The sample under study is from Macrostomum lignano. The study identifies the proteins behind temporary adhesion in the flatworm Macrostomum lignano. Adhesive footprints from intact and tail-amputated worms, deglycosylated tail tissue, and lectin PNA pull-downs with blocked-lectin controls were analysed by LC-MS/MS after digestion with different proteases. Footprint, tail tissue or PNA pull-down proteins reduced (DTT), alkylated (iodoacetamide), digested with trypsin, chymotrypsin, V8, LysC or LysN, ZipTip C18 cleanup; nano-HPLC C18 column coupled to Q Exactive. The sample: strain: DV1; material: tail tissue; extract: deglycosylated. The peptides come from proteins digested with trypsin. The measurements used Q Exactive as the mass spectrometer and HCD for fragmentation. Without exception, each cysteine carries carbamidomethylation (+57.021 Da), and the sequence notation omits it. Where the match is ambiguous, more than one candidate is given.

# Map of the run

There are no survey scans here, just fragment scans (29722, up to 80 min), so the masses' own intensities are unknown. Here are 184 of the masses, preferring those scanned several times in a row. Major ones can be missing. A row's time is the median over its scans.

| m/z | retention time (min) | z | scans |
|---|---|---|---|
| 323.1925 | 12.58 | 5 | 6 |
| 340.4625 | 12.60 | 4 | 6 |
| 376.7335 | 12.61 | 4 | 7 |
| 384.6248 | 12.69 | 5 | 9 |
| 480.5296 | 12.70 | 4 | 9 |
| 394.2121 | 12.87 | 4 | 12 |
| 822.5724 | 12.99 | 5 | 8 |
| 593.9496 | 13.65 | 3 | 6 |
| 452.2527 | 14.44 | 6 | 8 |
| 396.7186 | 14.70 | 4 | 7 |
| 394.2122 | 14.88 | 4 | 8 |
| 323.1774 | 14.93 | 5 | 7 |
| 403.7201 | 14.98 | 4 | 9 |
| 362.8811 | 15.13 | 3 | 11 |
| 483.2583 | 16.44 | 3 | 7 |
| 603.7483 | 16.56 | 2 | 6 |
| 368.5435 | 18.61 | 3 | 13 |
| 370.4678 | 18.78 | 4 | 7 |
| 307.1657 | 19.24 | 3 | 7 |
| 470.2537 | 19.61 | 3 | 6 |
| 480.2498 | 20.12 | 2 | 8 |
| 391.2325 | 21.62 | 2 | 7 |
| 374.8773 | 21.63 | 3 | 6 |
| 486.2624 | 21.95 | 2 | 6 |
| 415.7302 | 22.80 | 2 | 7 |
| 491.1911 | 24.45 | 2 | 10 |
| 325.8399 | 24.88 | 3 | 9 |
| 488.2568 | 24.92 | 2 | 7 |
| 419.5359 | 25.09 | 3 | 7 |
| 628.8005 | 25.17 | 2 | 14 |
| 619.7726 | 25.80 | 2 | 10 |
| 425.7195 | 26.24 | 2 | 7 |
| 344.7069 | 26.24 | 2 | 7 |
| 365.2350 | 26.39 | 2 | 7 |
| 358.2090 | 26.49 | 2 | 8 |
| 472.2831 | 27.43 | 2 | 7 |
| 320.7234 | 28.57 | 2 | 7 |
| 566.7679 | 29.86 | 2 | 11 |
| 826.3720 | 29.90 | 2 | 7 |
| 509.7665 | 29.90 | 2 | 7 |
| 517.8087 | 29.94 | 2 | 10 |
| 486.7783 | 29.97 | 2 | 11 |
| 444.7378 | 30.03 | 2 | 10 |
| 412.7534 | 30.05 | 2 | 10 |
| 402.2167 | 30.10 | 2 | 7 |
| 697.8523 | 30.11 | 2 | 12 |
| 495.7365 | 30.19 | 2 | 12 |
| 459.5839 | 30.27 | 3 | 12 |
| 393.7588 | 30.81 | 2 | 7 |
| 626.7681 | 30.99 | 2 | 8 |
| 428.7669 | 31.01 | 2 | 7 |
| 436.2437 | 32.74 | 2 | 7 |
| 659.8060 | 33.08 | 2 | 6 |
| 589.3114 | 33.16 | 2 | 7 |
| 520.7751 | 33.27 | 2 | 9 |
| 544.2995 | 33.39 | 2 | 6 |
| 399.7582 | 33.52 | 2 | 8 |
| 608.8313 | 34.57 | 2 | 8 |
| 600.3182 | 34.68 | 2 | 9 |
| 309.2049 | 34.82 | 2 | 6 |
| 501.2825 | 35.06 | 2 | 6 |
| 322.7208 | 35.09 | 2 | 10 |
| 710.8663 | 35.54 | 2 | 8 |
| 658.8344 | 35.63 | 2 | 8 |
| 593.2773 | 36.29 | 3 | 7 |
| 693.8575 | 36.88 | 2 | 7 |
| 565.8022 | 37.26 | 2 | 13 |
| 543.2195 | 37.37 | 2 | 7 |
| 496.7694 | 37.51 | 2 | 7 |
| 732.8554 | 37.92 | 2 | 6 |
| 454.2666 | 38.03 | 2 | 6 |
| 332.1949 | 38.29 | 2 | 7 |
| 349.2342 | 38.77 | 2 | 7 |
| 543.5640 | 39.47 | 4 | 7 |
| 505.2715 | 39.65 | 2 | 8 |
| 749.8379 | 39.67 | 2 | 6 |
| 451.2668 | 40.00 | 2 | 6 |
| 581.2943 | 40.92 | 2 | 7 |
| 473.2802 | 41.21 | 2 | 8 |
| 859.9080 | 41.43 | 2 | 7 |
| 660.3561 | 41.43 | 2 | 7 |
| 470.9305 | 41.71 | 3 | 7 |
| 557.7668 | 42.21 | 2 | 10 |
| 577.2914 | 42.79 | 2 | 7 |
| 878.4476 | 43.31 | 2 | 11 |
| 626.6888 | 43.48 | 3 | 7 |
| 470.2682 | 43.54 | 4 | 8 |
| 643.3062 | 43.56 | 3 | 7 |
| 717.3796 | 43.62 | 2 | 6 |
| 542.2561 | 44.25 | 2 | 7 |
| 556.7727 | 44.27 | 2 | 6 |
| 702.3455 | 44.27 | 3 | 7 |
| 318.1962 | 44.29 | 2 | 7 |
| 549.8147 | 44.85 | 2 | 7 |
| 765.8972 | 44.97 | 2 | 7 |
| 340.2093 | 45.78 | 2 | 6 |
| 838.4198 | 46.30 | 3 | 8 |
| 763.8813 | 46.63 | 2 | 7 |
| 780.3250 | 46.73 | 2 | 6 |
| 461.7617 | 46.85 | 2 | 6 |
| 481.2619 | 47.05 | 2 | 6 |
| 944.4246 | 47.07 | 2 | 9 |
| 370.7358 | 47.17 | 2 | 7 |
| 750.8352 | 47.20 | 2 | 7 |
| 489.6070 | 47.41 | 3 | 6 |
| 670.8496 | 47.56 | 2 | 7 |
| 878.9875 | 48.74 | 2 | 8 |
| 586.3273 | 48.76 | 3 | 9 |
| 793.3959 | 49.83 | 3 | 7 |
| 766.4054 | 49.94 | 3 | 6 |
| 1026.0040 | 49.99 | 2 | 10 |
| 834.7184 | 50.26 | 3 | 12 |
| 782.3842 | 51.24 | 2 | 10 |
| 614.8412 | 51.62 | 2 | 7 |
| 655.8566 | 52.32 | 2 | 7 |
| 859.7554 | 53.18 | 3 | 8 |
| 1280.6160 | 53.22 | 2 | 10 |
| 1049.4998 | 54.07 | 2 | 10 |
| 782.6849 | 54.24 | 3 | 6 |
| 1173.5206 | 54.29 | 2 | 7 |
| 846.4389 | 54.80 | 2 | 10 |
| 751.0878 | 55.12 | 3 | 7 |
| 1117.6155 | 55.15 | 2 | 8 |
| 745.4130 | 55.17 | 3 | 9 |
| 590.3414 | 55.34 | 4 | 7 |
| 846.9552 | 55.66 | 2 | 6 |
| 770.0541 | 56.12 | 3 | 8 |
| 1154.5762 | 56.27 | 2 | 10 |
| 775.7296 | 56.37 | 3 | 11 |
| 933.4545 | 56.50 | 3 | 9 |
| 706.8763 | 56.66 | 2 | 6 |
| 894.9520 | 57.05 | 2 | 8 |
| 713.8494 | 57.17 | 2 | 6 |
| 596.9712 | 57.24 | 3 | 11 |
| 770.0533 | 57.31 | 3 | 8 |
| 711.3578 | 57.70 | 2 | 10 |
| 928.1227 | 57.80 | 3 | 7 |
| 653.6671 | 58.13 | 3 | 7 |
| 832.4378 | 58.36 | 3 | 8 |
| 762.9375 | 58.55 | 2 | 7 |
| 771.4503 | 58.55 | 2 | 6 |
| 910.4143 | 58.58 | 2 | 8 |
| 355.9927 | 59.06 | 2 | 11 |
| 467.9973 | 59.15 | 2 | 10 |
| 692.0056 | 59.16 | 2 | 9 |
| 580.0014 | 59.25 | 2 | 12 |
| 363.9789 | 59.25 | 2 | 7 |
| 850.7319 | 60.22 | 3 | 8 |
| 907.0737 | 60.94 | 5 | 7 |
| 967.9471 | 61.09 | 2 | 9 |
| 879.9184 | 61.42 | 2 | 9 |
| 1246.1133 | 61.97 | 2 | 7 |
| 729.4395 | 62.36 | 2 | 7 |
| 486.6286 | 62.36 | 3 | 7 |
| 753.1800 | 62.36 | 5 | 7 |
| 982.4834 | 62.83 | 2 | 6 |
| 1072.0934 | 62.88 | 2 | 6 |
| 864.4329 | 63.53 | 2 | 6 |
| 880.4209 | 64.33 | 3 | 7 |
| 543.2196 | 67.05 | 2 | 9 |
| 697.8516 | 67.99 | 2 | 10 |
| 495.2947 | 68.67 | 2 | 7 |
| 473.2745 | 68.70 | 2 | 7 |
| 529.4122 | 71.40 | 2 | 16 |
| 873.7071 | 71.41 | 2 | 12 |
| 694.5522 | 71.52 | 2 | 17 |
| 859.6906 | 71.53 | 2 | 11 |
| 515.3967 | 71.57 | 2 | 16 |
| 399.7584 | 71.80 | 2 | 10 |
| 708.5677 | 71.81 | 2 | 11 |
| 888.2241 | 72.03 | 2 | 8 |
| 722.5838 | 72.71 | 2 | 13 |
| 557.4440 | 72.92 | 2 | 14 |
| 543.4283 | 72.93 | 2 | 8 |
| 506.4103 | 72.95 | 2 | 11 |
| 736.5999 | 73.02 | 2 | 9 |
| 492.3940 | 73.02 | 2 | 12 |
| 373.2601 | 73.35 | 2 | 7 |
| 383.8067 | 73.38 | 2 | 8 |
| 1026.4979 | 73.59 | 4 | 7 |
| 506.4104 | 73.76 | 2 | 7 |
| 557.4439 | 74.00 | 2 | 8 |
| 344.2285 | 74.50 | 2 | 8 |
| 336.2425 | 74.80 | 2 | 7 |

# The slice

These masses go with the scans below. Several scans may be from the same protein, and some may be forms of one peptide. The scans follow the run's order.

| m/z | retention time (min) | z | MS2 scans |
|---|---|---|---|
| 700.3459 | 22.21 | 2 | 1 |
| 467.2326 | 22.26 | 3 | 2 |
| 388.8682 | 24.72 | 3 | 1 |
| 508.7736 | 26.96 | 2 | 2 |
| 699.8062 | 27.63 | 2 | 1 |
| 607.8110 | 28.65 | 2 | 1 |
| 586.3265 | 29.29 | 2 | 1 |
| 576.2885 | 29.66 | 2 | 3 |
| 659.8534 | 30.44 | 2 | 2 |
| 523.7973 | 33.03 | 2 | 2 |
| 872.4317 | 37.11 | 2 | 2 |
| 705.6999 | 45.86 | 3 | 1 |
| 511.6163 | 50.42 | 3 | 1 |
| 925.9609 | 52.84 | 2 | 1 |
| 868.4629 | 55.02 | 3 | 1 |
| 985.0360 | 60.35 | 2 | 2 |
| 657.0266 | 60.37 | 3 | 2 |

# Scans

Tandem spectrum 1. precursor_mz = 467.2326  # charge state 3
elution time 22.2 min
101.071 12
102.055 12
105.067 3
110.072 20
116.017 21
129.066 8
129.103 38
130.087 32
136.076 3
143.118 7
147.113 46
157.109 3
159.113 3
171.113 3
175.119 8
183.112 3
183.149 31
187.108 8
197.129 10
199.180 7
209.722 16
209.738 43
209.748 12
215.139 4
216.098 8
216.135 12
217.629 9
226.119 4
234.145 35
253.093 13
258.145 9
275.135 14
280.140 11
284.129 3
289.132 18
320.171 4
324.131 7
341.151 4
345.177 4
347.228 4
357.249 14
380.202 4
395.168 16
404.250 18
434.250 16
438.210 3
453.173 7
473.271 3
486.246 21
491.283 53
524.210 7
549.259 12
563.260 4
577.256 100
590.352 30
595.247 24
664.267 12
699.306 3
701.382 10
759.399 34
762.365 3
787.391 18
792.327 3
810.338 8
Top candidate: AAHDAESQVSGLSK
Match confidence: near certain
Source protein: Paramyosin (BOX15_Mlig033095g1, A0A267DTS1)
Labelled peaks: imm(Q) at 101.071, imm(E) at 102.055, imm(H) at 110.072, y1-18 at 129.103, y1-17 at 130.087, y1 at 147.113, y2-18 at 216.135, y2 at 234.145, internal SGL at 258.145, b3 at 280.140, internal AHD at 324.131, internal SGLS at 345.177, y3 at 347.228, b4 at 395.168, y4 at 404.250, internal HDAE at 453.173, y5-18 at 473.271, y5 at 491.283, y6 at 590.352, b6 at 595.247, b7-18 at 664.267, y7-17 at 701.382, b8-18 at 792.327, b8 at 810.338

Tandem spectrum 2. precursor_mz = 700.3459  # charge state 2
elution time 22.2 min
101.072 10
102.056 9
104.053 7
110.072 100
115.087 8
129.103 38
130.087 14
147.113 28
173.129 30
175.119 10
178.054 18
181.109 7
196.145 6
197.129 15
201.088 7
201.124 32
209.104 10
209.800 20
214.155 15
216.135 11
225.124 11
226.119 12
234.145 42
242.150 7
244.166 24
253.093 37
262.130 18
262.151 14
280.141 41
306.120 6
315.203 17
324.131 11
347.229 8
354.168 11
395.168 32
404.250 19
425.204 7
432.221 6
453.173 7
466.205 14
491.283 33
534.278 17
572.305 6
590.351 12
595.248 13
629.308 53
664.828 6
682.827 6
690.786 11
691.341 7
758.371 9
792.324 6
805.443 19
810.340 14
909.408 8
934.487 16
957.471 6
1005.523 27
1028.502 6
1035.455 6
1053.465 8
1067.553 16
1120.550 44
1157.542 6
The same neutral mass as scan 1, at another charge and at about the same time. Shared peaks include scan 1's b6, b8, y1, y2, y3, y4, y5 and y6.
Top candidate: AAHDAESQVSGLSK
Match confidence: near certain
Source protein: Paramyosin (BOX15_Mlig033095g1, A0A267DTS1)
Labelled peaks: imm(Q) at 101.072, imm(E) at 102.056, imm(H) at 110.072, a2 at 115.087, y1-18 at 129.103, y1-17 at 130.087, y1 at 147.113, internal LS-28 at 173.129, internal AH-28 at 181.109, internal AE at 201.088, internal LS at 201.124, internal AH at 209.104, y2-18 at 216.135, y2 at 234.145, internal HD at 253.093, b3-18 at 262.130, b3 at 280.141, internal AHD at 324.131, y3 at 347.229, b4 at 395.168, y4 at 404.250, internal HDAE at 453.173, b5 at 466.205, y5 at 491.283, y6 at 590.351, b6 at 595.248, y12(2+) at 629.308, y13(2+) at 664.828, p-18(2+) at 691.341, b8-18 at 792.324, y8 at 805.443, b8 at 810.340, b9 at 909.408, y9 at 934.487, y10 at 1005.523, b11-18 at 1035.455, b11 at 1053.465, y11 at 1120.550

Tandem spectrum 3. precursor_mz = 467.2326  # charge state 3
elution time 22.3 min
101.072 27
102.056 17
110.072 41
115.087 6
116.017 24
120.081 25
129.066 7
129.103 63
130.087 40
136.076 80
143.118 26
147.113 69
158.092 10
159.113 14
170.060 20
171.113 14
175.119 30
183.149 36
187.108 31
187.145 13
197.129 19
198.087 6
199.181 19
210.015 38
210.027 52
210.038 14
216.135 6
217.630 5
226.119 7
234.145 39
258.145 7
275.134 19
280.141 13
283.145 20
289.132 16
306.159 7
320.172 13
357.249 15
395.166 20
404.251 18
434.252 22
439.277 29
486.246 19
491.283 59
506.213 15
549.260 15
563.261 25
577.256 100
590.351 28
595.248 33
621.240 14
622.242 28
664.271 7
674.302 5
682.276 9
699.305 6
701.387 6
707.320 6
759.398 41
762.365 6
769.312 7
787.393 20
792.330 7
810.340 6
Same precursor as scan 1 and at about the same time. The peaks in common include scan 1's b4, b6, b8, y1, y2, y4, y5 and y6.
Top candidate: AAHDAESQVSGLSK
Match confidence: near certain
Source protein: Paramyosin (BOX15_Mlig033095g1, A0A267DTS1)
Labelled peaks: imm(Q) at 101.072, imm(E) at 102.056, imm(H) at 110.072, a2 at 115.087, y1-18 at 129.103, y1-17 at 130.087, y1 at 147.113, b4(2+) at 198.087, y2-18 at 216.135, y2 at 234.145, internal SGL at 258.145, b3 at 280.141, b4 at 395.166, y4 at 404.251, y5 at 491.283, y6 at 590.351, b6 at 595.248, b7-18 at 664.271, b7 at 682.276, y7-17 at 701.387, b8-18 at 792.330, b8 at 810.340

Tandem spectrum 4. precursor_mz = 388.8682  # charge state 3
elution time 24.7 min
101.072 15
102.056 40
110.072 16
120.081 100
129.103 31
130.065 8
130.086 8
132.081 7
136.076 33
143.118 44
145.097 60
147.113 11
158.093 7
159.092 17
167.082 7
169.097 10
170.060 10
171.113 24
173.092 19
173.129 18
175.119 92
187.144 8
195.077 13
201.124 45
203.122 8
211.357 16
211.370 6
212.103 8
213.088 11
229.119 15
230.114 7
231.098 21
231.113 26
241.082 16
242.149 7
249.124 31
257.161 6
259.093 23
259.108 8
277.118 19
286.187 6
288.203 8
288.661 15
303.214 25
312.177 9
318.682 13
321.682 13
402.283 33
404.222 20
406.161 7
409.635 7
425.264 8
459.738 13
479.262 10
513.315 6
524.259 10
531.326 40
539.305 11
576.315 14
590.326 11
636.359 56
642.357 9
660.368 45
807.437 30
Top candidate: VEEFEEVKR
Match confidence: near certain
Source protein: Paramyosin (BOX15_Mlig033095g1, A0A267DTS1)
Labelled peaks: imm(E) at 102.056, imm(F) at 120.081, y1-17 at 158.093, y1 at 175.119, a2 at 201.124, b2 at 229.119, y4-18(2+) at 257.161, y2-17 at 286.187, y2 at 303.214, y5-18(2+) at 321.682, y3 at 402.283, y6(2+) at 404.222, internal EEF at 406.161, y7-18(2+) at 459.738, y4-18 at 513.315, y8-18(2+) at 524.259, y4 at 531.326, y5-18 at 642.357, y5 at 660.368, y6 at 807.437
Apparently also in the isolation window: TAGLADPNLHR, charge 3, m/z 388.88; its peaks: b2 at 173.092, b3 at 230.114, y2 at 312.177, y3 at 425.264, y4 at 539.305, y5 at 636.359

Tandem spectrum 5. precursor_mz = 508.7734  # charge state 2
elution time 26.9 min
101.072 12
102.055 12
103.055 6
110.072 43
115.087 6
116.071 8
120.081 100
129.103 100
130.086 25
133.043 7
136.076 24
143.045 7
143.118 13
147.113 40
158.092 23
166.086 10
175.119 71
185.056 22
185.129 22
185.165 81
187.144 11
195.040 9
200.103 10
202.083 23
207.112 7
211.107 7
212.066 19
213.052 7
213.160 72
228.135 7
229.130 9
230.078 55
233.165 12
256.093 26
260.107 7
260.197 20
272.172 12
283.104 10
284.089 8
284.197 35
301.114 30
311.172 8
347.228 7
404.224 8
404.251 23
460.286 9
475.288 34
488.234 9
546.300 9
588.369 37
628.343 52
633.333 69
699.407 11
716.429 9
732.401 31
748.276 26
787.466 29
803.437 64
Top candidate: DNAQLAGSLK
Match confidence: near certain
Source protein: Paramyosin (BOX15_Mlig033095g1, A0A267DTS1)
Labelled peaks: imm(Q) at 101.072, y1-18 at 129.103, y1-17 at 130.086, y1 at 147.113, a2 at 202.083, b2-18 at 212.066, b2-17 at 213.052, b2 at 230.078, y2 at 260.197, b3-18 at 283.104, b3-17 at 284.089, b3 at 301.114, y3 at 347.228, y4 at 404.251, y5 at 475.288, y6 at 588.369, y7-17 at 699.407, y7 at 716.429, y8 at 787.466

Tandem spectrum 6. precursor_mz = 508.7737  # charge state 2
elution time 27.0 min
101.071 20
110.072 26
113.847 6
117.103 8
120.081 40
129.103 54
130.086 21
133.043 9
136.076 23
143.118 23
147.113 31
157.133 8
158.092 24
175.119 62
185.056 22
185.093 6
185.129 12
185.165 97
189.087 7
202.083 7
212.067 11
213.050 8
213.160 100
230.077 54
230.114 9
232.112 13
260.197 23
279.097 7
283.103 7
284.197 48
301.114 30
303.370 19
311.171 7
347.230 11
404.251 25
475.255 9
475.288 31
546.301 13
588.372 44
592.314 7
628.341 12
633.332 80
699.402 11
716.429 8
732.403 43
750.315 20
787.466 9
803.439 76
The same precursor as scan 5 and at about the same time. Shared peaks include scan 5's y1, y2, y3, y4, y5, y6, y7 and y8.
Top candidate: DNAQLAGSLK
Match confidence: near certain
Source protein: Paramyosin (BOX15_Mlig033095g1, A0A267DTS1)
Labelled peaks: imm(Q) at 101.071, y1-18 at 129.103, y1-17 at 130.086, y1 at 147.113, a2 at 202.083, b2-18 at 212.067, b2-17 at 213.050, b2 at 230.077, y2 at 260.197, b3-18 at 283.103, b3 at 301.114, y3 at 347.230, y4 at 404.251, y5 at 475.288, y6 at 588.372, y7-17 at 699.402, y7 at 716.429, y8 at 787.466

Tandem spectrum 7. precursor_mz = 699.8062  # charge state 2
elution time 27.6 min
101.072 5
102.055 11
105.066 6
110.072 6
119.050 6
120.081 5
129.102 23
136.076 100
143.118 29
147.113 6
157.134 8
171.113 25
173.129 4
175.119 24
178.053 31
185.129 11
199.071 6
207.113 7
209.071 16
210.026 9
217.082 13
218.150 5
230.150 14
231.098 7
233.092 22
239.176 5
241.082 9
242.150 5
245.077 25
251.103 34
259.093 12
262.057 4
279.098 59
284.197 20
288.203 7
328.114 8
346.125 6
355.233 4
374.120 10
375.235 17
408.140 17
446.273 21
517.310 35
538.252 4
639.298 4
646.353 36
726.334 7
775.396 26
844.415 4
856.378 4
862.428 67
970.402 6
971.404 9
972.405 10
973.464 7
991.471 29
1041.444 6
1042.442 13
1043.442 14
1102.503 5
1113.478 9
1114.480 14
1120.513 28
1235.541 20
Top candidate: YDEESEEAASLR
Match confidence: near certain
Source protein: Paramyosin (BOX15_Mlig033095g1, A0A267DTS1)
Labelled peaks: imm(E) at 102.055, imm(Y) at 136.076, y1 at 175.119, internal ES-18 at 199.071, internal ES at 217.082, internal EE-28 at 231.098, internal EE-18 at 241.082, internal DE at 245.077, a2 at 251.103, internal EE at 259.093, b2 at 279.098, y2 at 288.203, internal EES-18 at 328.114, internal EES at 346.125, internal DEE at 374.120, y3 at 375.235, b3 at 408.140, y4 at 446.273, y5 at 517.310, y6 at 646.353, y7 at 775.396, y8-18 at 844.415, y8 at 862.428, y9-18 at 973.464, y9 at 991.471, y10-18 at 1102.503, y10 at 1120.513, y11 at 1235.541

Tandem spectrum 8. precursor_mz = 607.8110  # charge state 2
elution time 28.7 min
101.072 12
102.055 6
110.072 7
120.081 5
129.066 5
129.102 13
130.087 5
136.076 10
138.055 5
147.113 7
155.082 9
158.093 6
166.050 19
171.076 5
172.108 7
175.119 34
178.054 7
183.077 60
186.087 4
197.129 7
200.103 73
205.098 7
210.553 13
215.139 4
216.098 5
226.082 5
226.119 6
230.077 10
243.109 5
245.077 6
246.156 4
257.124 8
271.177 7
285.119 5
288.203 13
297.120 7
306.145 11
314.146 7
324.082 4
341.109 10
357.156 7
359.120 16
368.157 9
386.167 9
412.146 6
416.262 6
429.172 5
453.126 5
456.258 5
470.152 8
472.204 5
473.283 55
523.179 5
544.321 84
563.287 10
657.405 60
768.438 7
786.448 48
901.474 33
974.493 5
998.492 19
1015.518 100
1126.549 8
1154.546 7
Top candidate: AQNDELAGQLR
Match confidence: near certain
Source protein: a variant or close relative of Paramyosin (BOX15_Mlig033095g1, A0A267DTS1)
Labelled peaks: imm(Q) at 101.072, imm(E) at 102.055, internal AG at 129.066, y1-17 at 158.093, a2 at 172.108, y1 at 175.119, b2-17 at 183.077, internal GQ at 186.087, b2 at 200.103, internal ND at 230.077, internal QN at 243.109, internal DE at 245.077, internal AGQ at 257.124, y2-17 at 271.177, y2 at 288.203, b3-17 at 297.120, b3 at 314.146, internal NDE-18 at 341.109, internal NDE at 359.120, b4-17 at 412.146, y3 at 416.262, b4 at 429.172, y4-17 at 456.258, internal NDEL at 472.204, y4 at 473.283, y5 at 544.321, y10-18(2+) at 563.287, y6 at 657.405, y7-18 at 768.438, y7 at 786.448, y8 at 901.474, y9-17 at 998.492, y9 at 1015.518, y10-17 at 1126.549

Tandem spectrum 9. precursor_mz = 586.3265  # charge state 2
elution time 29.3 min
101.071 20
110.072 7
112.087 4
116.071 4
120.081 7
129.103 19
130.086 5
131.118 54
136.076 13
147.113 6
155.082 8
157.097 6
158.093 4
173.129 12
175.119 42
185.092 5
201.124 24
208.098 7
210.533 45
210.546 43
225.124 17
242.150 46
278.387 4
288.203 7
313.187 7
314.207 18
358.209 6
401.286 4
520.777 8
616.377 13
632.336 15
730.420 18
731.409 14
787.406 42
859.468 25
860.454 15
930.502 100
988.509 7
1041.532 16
Top candidate: LQAENSQLLR
Match confidence: near certain
Source protein: Paramyosin (BOX15_Mlig033095g1, A0A267DTS1)
Labelled peaks: imm(Q) at 101.071, imm(R-17) at 112.087, y1-17 at 158.093, y1 at 175.119, b2-17 at 225.124, b2 at 242.150, y2 at 288.203, b3 at 313.187, y3 at 401.286, y9-18(2+) at 520.777, y5 at 616.377, y6 at 730.420, y7 at 859.468, y8 at 930.502, y9-17 at 1041.532

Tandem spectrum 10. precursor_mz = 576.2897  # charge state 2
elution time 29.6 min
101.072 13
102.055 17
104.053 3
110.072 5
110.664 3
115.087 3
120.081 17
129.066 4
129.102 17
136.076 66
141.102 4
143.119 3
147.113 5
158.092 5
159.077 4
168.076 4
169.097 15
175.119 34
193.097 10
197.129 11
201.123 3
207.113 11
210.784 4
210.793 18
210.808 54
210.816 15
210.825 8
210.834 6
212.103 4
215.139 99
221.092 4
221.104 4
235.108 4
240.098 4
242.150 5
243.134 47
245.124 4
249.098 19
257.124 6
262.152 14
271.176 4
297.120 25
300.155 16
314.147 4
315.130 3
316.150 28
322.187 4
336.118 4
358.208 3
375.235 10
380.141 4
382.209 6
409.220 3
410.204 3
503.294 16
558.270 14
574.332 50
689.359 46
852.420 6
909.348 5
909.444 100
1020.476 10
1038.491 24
Top candidate: LEGYDAQLSR
Match confidence: near certain
Source protein: Paramyosin (BOX15_Mlig033095g1, A0A267DTS1)
Labelled peaks: imm(Q) at 101.072, imm(E) at 102.055, imm(Y) at 136.076, y1-17 at 158.092, y1 at 175.119, internal GY-28 at 193.097, internal LS at 201.123, a2 at 215.139, internal GY at 221.092, internal QL at 242.150, b2 at 243.134, y2-17 at 245.124, y2 at 262.152, b3 at 300.155, internal DAQ at 315.130, internal GYD at 336.118, y3-17 at 358.208, y3 at 375.235, y4 at 503.294, y5 at 574.332, y6 at 689.359, y7 at 852.420, y8 at 909.444, y9-18 at 1020.476, y9 at 1038.491

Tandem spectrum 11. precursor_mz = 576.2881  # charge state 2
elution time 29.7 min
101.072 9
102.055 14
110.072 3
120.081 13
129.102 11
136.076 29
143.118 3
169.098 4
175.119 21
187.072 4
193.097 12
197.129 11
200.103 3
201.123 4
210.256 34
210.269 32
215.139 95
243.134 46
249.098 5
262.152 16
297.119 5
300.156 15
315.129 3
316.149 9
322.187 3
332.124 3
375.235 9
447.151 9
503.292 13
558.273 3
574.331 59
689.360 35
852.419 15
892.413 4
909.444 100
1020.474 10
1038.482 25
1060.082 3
The same precursor as scan 10 and at about the same time. Shared peaks include that scan's y2, y3, y4, y5, y6, y7, y8 and y9.
Top candidate: LEGYDAQLSR
Match confidence: near certain
Source protein: Paramyosin (BOX15_Mlig033095g1, A0A267DTS1)
Labelled peaks: imm(Q) at 101.072, imm(E) at 102.055, imm(Y) at 136.076, y1 at 175.119, internal EG at 187.072, internal AQ at 200.103, internal LS at 201.123, a2 at 215.139, b2 at 243.134, y2 at 262.152, b3 at 300.156, internal DAQ at 315.129, y3 at 375.235, y4 at 503.292, y5 at 574.331, y6 at 689.360, y7 at 852.419, y8-17 at 892.413, y8 at 909.444, y9-18 at 1020.474, y9 at 1038.482

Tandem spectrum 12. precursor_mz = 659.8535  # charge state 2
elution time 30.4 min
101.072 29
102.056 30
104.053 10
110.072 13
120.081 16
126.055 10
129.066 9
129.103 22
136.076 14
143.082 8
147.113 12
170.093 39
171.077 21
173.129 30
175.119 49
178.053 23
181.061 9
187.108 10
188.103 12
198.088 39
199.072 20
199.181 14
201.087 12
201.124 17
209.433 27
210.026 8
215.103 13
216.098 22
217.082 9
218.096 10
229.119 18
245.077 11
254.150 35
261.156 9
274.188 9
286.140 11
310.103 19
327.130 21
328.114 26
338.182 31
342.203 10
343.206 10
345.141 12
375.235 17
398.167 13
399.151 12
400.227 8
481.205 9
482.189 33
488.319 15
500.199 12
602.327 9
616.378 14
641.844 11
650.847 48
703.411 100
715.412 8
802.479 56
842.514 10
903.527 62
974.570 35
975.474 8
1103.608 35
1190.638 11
Top candidate: QSEATVSQLTVR
Match confidence: near certain
Source protein: Paramyosin (BOX15_Mlig033095g1, A0A267DTS1)
Labelled peaks: a1 at 101.072, imm(E) at 102.056, internal TV-28 at 173.129, y1 at 175.119, internal VS at 187.108, a2 at 188.103, b2-18 at 198.088, b2-17 at 199.072, internal EA at 201.087, internal TV at 201.124, b2 at 216.098, internal SE at 217.082, y2 at 274.188, b3-18 at 327.130, b3-17 at 328.114, y6-18(2+) at 343.206, b3 at 345.141, y3 at 375.235, b4-18 at 398.167, b4-17 at 399.151, y4 at 488.319, b5-17 at 500.199, y5 at 616.378, p-18(2+) at 650.847, y6 at 703.411, y7 at 802.479, y8 at 903.527, y9 at 974.570, y10 at 1103.608, y11 at 1190.638

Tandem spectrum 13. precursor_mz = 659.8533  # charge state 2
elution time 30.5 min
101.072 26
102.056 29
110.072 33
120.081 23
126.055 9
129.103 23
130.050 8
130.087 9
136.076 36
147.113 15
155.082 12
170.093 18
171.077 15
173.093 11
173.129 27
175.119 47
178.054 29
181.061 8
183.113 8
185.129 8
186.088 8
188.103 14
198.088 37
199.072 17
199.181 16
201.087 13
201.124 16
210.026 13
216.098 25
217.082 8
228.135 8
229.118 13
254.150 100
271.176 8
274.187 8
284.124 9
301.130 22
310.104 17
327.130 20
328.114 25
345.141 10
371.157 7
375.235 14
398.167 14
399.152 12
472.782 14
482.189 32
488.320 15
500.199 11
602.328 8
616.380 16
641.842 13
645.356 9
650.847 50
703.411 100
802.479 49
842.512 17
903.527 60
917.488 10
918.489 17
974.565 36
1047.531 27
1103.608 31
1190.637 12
Same precursor as scan 12 and at about the same time. Recurring here: scan 12's y4, y5, y6, y7, y8, y9, y10 and y11.
Top candidate: QSEATVSQLTVR
Match confidence: near certain
Source protein: Paramyosin (BOX15_Mlig033095g1, A0A267DTS1)
Labelled peaks: a1 at 101.072, imm(E) at 102.056, internal AT-18 at 155.082, internal AT at 173.093, internal TV-28 at 173.129, y1 at 175.119, internal TV-18 at 183.113, a2 at 188.103, b2-18 at 198.088, b2-17 at 199.072, internal EA at 201.087, internal TV at 201.124, b2 at 216.098, internal SE at 217.082, y2 at 274.187, b3-18 at 327.130, b3-17 at 328.114, b3 at 345.141, y3 at 375.235, b4-18 at 398.167, b4-17 at 399.152, y4 at 488.320, b5-17 at 500.199, y5 at 616.380, p-18(2+) at 650.847, y6 at 703.411, y7 at 802.479, y8 at 903.527, y9 at 974.565, y10 at 1103.608, y11 at 1190.637

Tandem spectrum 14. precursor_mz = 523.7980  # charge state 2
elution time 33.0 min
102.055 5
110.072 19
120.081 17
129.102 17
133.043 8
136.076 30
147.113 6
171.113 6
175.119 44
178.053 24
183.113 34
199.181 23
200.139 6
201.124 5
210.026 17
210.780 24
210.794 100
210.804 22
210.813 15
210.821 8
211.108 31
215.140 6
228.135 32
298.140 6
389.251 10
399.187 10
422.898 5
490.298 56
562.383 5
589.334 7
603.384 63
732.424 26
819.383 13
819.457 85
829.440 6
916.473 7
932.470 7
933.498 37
Top candidate: LNSELTTLR
Match confidence: near certain
Source protein: Paramyosin (BOX15_Mlig033095g1, A0A267DTS1)
Labelled peaks: imm(E) at 102.055, y1 at 175.119, a2 at 200.139, b2-17 at 211.108, internal LT at 215.140, b2 at 228.135, b3-17 at 298.140, y3 at 389.251, y4 at 490.298, y5 at 603.384, y6 at 732.424, y7 at 819.457, y8-17 at 916.473, y8 at 933.498

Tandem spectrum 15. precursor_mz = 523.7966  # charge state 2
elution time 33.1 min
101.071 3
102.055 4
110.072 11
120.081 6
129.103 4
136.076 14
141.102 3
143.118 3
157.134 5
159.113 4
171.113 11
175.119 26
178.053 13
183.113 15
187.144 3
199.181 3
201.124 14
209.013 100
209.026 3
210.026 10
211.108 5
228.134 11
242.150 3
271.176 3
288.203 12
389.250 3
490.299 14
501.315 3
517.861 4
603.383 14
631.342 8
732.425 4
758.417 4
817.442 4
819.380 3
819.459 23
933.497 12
Same precursor as scan 14 and at about the same time. The peaks in common include scan 14's b2, y1, y3, y4, y5, y6, y7 and y8.
Top candidate: LNSELTTLR
Match confidence: near certain
Source protein: Paramyosin (BOX15_Mlig033095g1, A0A267DTS1)
Labelled peaks: imm(E) at 102.055, y1 at 175.119, b2-17 at 211.108, b2 at 228.134, y2-17 at 271.176, y2 at 288.203, y3 at 389.250, y4 at 490.299, y5 at 603.383, y6 at 732.425, y7 at 819.459, y8 at 933.497

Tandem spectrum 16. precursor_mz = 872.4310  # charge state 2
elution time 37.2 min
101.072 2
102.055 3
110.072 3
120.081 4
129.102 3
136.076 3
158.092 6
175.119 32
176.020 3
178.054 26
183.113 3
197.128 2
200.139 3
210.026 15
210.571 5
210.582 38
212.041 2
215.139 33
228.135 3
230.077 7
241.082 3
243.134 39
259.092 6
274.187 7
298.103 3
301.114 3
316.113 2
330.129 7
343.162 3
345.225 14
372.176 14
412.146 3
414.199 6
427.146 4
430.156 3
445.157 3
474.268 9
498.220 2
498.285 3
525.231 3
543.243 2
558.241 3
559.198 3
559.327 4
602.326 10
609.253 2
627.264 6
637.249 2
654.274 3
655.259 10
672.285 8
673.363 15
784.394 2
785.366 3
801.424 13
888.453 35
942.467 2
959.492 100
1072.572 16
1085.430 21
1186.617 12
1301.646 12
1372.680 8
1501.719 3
Top candidate: IEEADNIASQAQEAVR
Match confidence: near certain
Source protein: Paramyosin (BOX15_Mlig033095g1, A0A267DTS1)
Labelled peaks: imm(Q) at 101.072, imm(E) at 102.055, y1-17 at 158.092, y1 at 175.119, internal NI-28 at 200.139, a2 at 215.139, internal NI at 228.135, internal DN at 230.077, internal EE-18 at 241.082, b2 at 243.134, internal EE at 259.092, y2 at 274.187, internal EAD-18 at 298.103, internal ADN at 301.114, internal EAD at 316.113, internal EEA at 330.129, internal DNI at 343.162, y3 at 345.225, b3 at 372.176, internal ADNI at 414.199, internal EADN at 430.156, internal EEAD at 445.157, y4 at 474.268, b5 at 558.241, y5 at 602.326, b6-18 at 654.274, b6-17 at 655.259, b6 at 672.285, y6 at 673.363, y7-17 at 784.394, b7 at 785.366, y7 at 801.424, y8 at 888.453, y9-17 at 942.467, y9 at 959.492, y10 at 1072.572, y11 at 1186.617, y12 at 1301.646, y13 at 1372.680, y14 at 1501.719

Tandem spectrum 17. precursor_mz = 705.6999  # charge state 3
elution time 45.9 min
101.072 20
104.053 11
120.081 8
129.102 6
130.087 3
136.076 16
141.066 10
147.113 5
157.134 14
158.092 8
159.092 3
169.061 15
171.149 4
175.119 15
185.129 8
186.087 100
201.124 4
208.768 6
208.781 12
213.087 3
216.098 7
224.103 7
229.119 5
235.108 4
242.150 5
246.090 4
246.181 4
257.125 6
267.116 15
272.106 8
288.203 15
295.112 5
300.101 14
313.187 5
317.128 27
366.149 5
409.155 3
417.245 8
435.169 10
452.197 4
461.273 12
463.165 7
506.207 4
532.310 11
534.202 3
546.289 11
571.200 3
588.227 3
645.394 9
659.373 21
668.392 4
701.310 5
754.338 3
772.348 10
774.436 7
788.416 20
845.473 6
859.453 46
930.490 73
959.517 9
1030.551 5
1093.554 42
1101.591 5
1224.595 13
Top candidate: ALQGDTDALQAANAELASQVK picked at isotope +1
Match confidence: near certain
Source protein: Paramyosin (BOX15_Mlig033095g1, A0A267DTS1)
Labelled peaks: imm(Q) at 101.072, y1-18 at 129.102, y1-17 at 130.087, y1 at 147.113, a2 at 157.134, b2 at 185.129, y2 at 246.181, b3 at 313.187, y4 at 461.273, y5 at 532.310, y6 at 645.394, b7 at 701.310, b8-18 at 754.338, b8 at 772.348, y7 at 774.436, y8 at 845.473, y9 at 959.517, y10 at 1030.551, y11 at 1101.591

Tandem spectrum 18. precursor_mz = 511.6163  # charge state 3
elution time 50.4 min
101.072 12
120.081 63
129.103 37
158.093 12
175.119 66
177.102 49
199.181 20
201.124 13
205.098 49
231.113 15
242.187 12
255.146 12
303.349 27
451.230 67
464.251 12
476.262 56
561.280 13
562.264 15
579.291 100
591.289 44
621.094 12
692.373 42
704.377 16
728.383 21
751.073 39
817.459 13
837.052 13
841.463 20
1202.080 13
Top candidate: IKELEDLLQFER
Match confidence: near certain
Source protein: Paramyosin (BOX15_Mlig033095g1, A0A267DTS1)
Labelled peaks: imm(Q) at 101.072, imm(F) at 120.081, y1-17 at 158.093, y1 at 175.119, b2 at 242.187, y3 at 451.230, y4-18 at 561.280, y4-17 at 562.264, y4 at 579.291, y5 at 692.373, b6 at 728.383, b7 at 841.463

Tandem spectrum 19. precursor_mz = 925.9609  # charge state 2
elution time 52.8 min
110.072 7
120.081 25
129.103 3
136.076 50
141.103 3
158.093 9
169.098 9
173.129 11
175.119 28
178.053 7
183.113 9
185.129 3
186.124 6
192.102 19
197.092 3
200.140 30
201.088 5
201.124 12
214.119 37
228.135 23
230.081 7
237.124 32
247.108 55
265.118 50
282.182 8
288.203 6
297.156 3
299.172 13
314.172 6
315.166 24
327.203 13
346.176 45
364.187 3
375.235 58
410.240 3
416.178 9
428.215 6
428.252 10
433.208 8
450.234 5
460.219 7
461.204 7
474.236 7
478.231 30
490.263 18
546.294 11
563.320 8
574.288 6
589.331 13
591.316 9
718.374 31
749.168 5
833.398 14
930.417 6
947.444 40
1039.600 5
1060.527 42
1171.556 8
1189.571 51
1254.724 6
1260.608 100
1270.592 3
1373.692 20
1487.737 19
Top candidate: YTVNIAELNDEVDSLR
Match confidence: near certain
Source protein: Paramyosin (BOX15_Mlig033095g1, A0A267DTS1)
Labelled peaks: imm(Y) at 136.076, y1-17 at 158.093, internal TV-28 at 173.129, y1 at 175.119, internal TV-18 at 183.113, internal IA at 185.129, internal VN-28 at 186.124, internal NI-28 at 200.140, internal AE at 201.088, internal TV at 201.124, internal VN at 214.119, internal NI at 228.135, a2 at 237.124, b2-18 at 247.108, b2 at 265.118, y2 at 288.203, internal TVN-18 at 297.156, internal NIA at 299.172, internal IAE at 314.172, internal TVN at 315.166, internal VNI at 327.203, b3-18 at 346.176, b3 at 364.187, y3 at 375.235, internal NIAE at 428.215, internal TVNI at 428.252, a4 at 450.234, b4-18 at 460.219, b4-17 at 461.204, b4 at 478.231, y4 at 490.263, a5 at 563.320, b5-17 at 574.288, y5 at 589.331, b5 at 591.316, y6 at 718.374, y7 at 833.398, y8-17 at 930.417, y8 at 947.444, y9 at 1060.527, y10-18 at 1171.556, y10 at 1189.571, y11 at 1260.608, y12 at 1373.692, y13 at 1487.737

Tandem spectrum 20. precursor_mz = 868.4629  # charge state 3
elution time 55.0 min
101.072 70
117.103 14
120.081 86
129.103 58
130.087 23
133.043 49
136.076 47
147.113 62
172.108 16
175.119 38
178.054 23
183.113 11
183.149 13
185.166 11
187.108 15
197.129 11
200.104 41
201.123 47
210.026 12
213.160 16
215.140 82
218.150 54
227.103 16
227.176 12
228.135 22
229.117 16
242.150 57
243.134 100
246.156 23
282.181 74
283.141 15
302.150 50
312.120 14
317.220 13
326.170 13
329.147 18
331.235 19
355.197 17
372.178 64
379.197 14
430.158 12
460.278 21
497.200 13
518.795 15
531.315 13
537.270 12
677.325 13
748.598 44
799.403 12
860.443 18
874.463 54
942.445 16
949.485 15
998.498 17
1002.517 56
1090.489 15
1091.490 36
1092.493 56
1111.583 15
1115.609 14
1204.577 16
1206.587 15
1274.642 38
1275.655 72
Top candidate: IEELTSESALLQATLQSQQAELAK picked at isotope +2
Match confidence: very likely
Source protein: Paramyosin (BOX15_Mlig033095g1, A0A267DTS1)
Labelled peaks: imm(Q) at 101.072, y1-18 at 129.103, y1-17 at 130.087, y1 at 147.113, y2-17 at 201.123, a2 at 215.140, y2 at 218.150, b2 at 243.134, internal QAE at 329.147, y3 at 331.235, b3 at 372.178, y4 at 460.278, y5 at 531.315, y8 at 874.463, b9-18 at 942.445, y9 at 1002.517, y10 at 1115.609

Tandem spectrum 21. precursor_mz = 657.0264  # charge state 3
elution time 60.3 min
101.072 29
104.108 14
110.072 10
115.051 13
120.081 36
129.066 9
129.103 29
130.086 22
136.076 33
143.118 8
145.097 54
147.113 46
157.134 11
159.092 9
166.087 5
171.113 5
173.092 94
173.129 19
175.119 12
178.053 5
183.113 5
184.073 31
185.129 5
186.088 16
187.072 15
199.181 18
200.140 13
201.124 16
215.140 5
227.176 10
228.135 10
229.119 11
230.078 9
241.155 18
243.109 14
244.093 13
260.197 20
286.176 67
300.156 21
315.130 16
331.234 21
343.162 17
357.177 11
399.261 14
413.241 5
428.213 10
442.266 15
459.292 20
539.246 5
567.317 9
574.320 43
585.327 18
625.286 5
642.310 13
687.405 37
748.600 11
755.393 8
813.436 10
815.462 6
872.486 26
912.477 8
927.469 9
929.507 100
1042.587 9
Top candidate: TALLGELDNLGGQLDQAIK
Match confidence: near certain
Source protein: Paramyosin (BOX15_Mlig033095g1, A0A267DTS1)
Labelled peaks: imm(Q) at 101.072, internal GG at 115.051, y1-18 at 129.103, y1-17 at 130.086, internal LG-28 at 143.118, a2 at 145.097, y1 at 147.113, internal AL-28 at 157.134, internal LG at 171.113, b2 at 173.092, internal AL at 185.129, internal GQ at 186.088, internal GE at 187.072, internal LL-28 at 199.181, internal NL-28 at 200.140, internal LD-28 at 201.124, internal LL at 227.176, internal NL at 228.135, internal LD at 229.119, internal DN at 230.078, internal GGQ at 243.109, internal DQ at 244.093, y2 at 260.197, b3 at 286.176, internal LGE at 300.156, internal DQA at 315.130, y3 at 331.234, internal LDN at 343.162, internal QLD at 357.177, b4 at 399.261, internal LLGE at 413.241, internal LDQA at 428.213, y4-17 at 442.266, y4 at 459.292, b6-18 at 567.317, y5 at 574.320, b6 at 585.327, y6 at 687.405, b8 at 813.436, y7 at 815.462, y8 at 872.486, y9-17 at 912.477, y9 at 929.507, y10 at 1042.587

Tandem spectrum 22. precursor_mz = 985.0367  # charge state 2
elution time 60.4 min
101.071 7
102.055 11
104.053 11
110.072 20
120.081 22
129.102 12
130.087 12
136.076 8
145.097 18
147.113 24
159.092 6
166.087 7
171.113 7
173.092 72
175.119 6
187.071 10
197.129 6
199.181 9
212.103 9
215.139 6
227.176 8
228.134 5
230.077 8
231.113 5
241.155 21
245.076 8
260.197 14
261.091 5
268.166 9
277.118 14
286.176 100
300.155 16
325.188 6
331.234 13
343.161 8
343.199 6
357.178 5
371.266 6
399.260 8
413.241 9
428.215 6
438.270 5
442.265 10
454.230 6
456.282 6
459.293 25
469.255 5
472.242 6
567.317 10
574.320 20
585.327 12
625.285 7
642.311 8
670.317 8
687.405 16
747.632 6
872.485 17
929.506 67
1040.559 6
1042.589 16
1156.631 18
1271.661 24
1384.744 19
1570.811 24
The same neutral mass as scan 21, at another charge and at about the same time. The peaks in common include scan 21's y2, y3, y4, y5, y6, y8, y9 and y10.
Top candidate: TALLGELDNLGGQLDQAIK
Match confidence: near certain
Source protein: Paramyosin (BOX15_Mlig033095g1, A0A267DTS1)
Labelled peaks: imm(Q) at 101.071, imm(E) at 102.055, y1-18 at 129.102, y1-17 at 130.087, a2 at 145.097, y1 at 147.113, internal LG at 171.113, b2 at 173.092, internal GE at 187.071, internal LL-28 at 199.181, internal LL at 227.176, internal NL at 228.134, internal DN at 230.077, y2 at 260.197, b3-18 at 268.166, b3 at 286.176, internal LGE at 300.155, y3 at 331.234, internal LDN at 343.161, internal QLD at 357.178, a4 at 371.266, b4 at 399.260, internal LLGE at 413.241, internal LDQA at 428.215, b5-18 at 438.270, y4-17 at 442.265, b5 at 456.282, y4 at 459.293, b6-18 at 567.317, y5 at 574.320, b6 at 585.327, y6 at 687.405, y8 at 872.485, y9 at 929.506, b10 at 1040.559, y10 at 1042.589, y11 at 1156.631, y12 at 1271.661, y13 at 1384.744, y15 at 1570.811

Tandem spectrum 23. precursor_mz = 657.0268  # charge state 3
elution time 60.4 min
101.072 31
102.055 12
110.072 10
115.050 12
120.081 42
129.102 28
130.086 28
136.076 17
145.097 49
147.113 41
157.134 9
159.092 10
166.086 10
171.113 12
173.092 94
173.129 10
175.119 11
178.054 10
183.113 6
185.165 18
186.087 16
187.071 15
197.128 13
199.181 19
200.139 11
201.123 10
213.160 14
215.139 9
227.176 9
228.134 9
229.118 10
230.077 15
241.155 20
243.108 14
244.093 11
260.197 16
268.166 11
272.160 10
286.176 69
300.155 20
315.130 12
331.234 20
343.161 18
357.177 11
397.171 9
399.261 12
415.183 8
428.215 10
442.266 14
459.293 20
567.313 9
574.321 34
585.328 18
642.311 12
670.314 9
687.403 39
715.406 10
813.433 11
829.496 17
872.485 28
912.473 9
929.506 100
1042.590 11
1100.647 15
Same neutral mass as scan 22, in a different charge state and at about the same time. Shared peaks include scan 22's y2, y3, y4, y5, y6, y8, y9 and y10.
Top candidate: TALLGELDNLGGQLDQAIK
Match confidence: near certain
Source protein: Paramyosin (BOX15_Mlig033095g1, A0A267DTS1)
Labelled peaks: imm(Q) at 101.072, imm(E) at 102.055, internal GG at 115.050, y1-18 at 129.102, y1-17 at 130.086, a2 at 145.097, y1 at 147.113, internal LG at 171.113, b2 at 173.092, internal GQ at 186.087, internal GE at 187.071, internal LL-28 at 199.181, internal NL-28 at 200.139, internal LD-28 at 201.123, internal LL at 227.176, internal NL at 228.134, internal LD at 229.118, internal DN at 230.077, internal GGQ at 243.108, internal DQ at 244.093, y2 at 260.197, b3-18 at 268.166, b3 at 286.176, internal LGE at 300.155, internal DQA at 315.130, y3 at 331.234, internal LDN at 343.161, internal QLD at 357.177, b4 at 399.261, internal GELD at 415.183, internal LDQA at 428.215, y4-17 at 442.266, y4 at 459.293, b6-18 at 567.313, y5 at 574.321, b6 at 585.328, y6 at 687.403, b8 at 813.433, y8 at 872.485, y9-17 at 912.473, y9 at 929.506, y10 at 1042.590

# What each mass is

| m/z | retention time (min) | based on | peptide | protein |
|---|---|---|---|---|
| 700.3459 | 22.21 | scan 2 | AAHDAESQVSGLSK | Paramyosin (A0A267DTS1) |
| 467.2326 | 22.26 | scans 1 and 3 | AAHDAESQVSGLSK | Paramyosin (A0A267DTS1) |
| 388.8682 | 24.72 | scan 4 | VEEFEEVKR | Paramyosin (A0A267DTS1) |
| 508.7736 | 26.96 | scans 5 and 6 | DNAQLAGSLK | Paramyosin (A0A267DTS1) |
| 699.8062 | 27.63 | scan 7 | YDEESEEAASLR | Paramyosin (A0A267DTS1) |
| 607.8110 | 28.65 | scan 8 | AQNDELAGQLR | a variant or close relative of Paramyosin (A0A267DTS1) |
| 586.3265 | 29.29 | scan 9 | LQAENSQLLR | Paramyosin (A0A267DTS1) |
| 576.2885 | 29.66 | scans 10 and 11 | LEGYDAQLSR | Paramyosin (A0A267DTS1) |
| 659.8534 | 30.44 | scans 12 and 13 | QSEATVSQLTVR | Paramyosin (A0A267DTS1) |
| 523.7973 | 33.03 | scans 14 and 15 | LNSELTTLR | Paramyosin (A0A267DTS1) |
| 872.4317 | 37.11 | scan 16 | IEEADNIASQAQEAVR | Paramyosin (A0A267DTS1) |
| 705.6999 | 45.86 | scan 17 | ALQGDTDALQAANAELASQVK picked at isotope +1 | Paramyosin (A0A267DTS1) |
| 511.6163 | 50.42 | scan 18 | IKELEDLLQFER | Paramyosin (A0A267DTS1) |
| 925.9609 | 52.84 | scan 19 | YTVNIAELNDEVDSLR | Paramyosin (A0A267DTS1) |
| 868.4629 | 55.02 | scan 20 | IEELTSESALLQATLQSQQAELAK picked at isotope +2 | Paramyosin (A0A267DTS1) |
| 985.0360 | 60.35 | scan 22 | TALLGELDNLGGQLDQAIK | Paramyosin (A0A267DTS1) |
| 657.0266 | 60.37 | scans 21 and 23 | TALLGELDNLGGQLDQAIK | Paramyosin (A0A267DTS1) |

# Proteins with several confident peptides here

- Scans 1, 2, 3, 4, 5, 6, 7, 8, 9, 10, 11, 12, 13, 14, 15, 16, 17, 18, 19, 20, 21, 22 and 23: 15 peptides of Paramyosin (BOX15_Mlig033095g1, A0A267DTS1) or of its close relatives.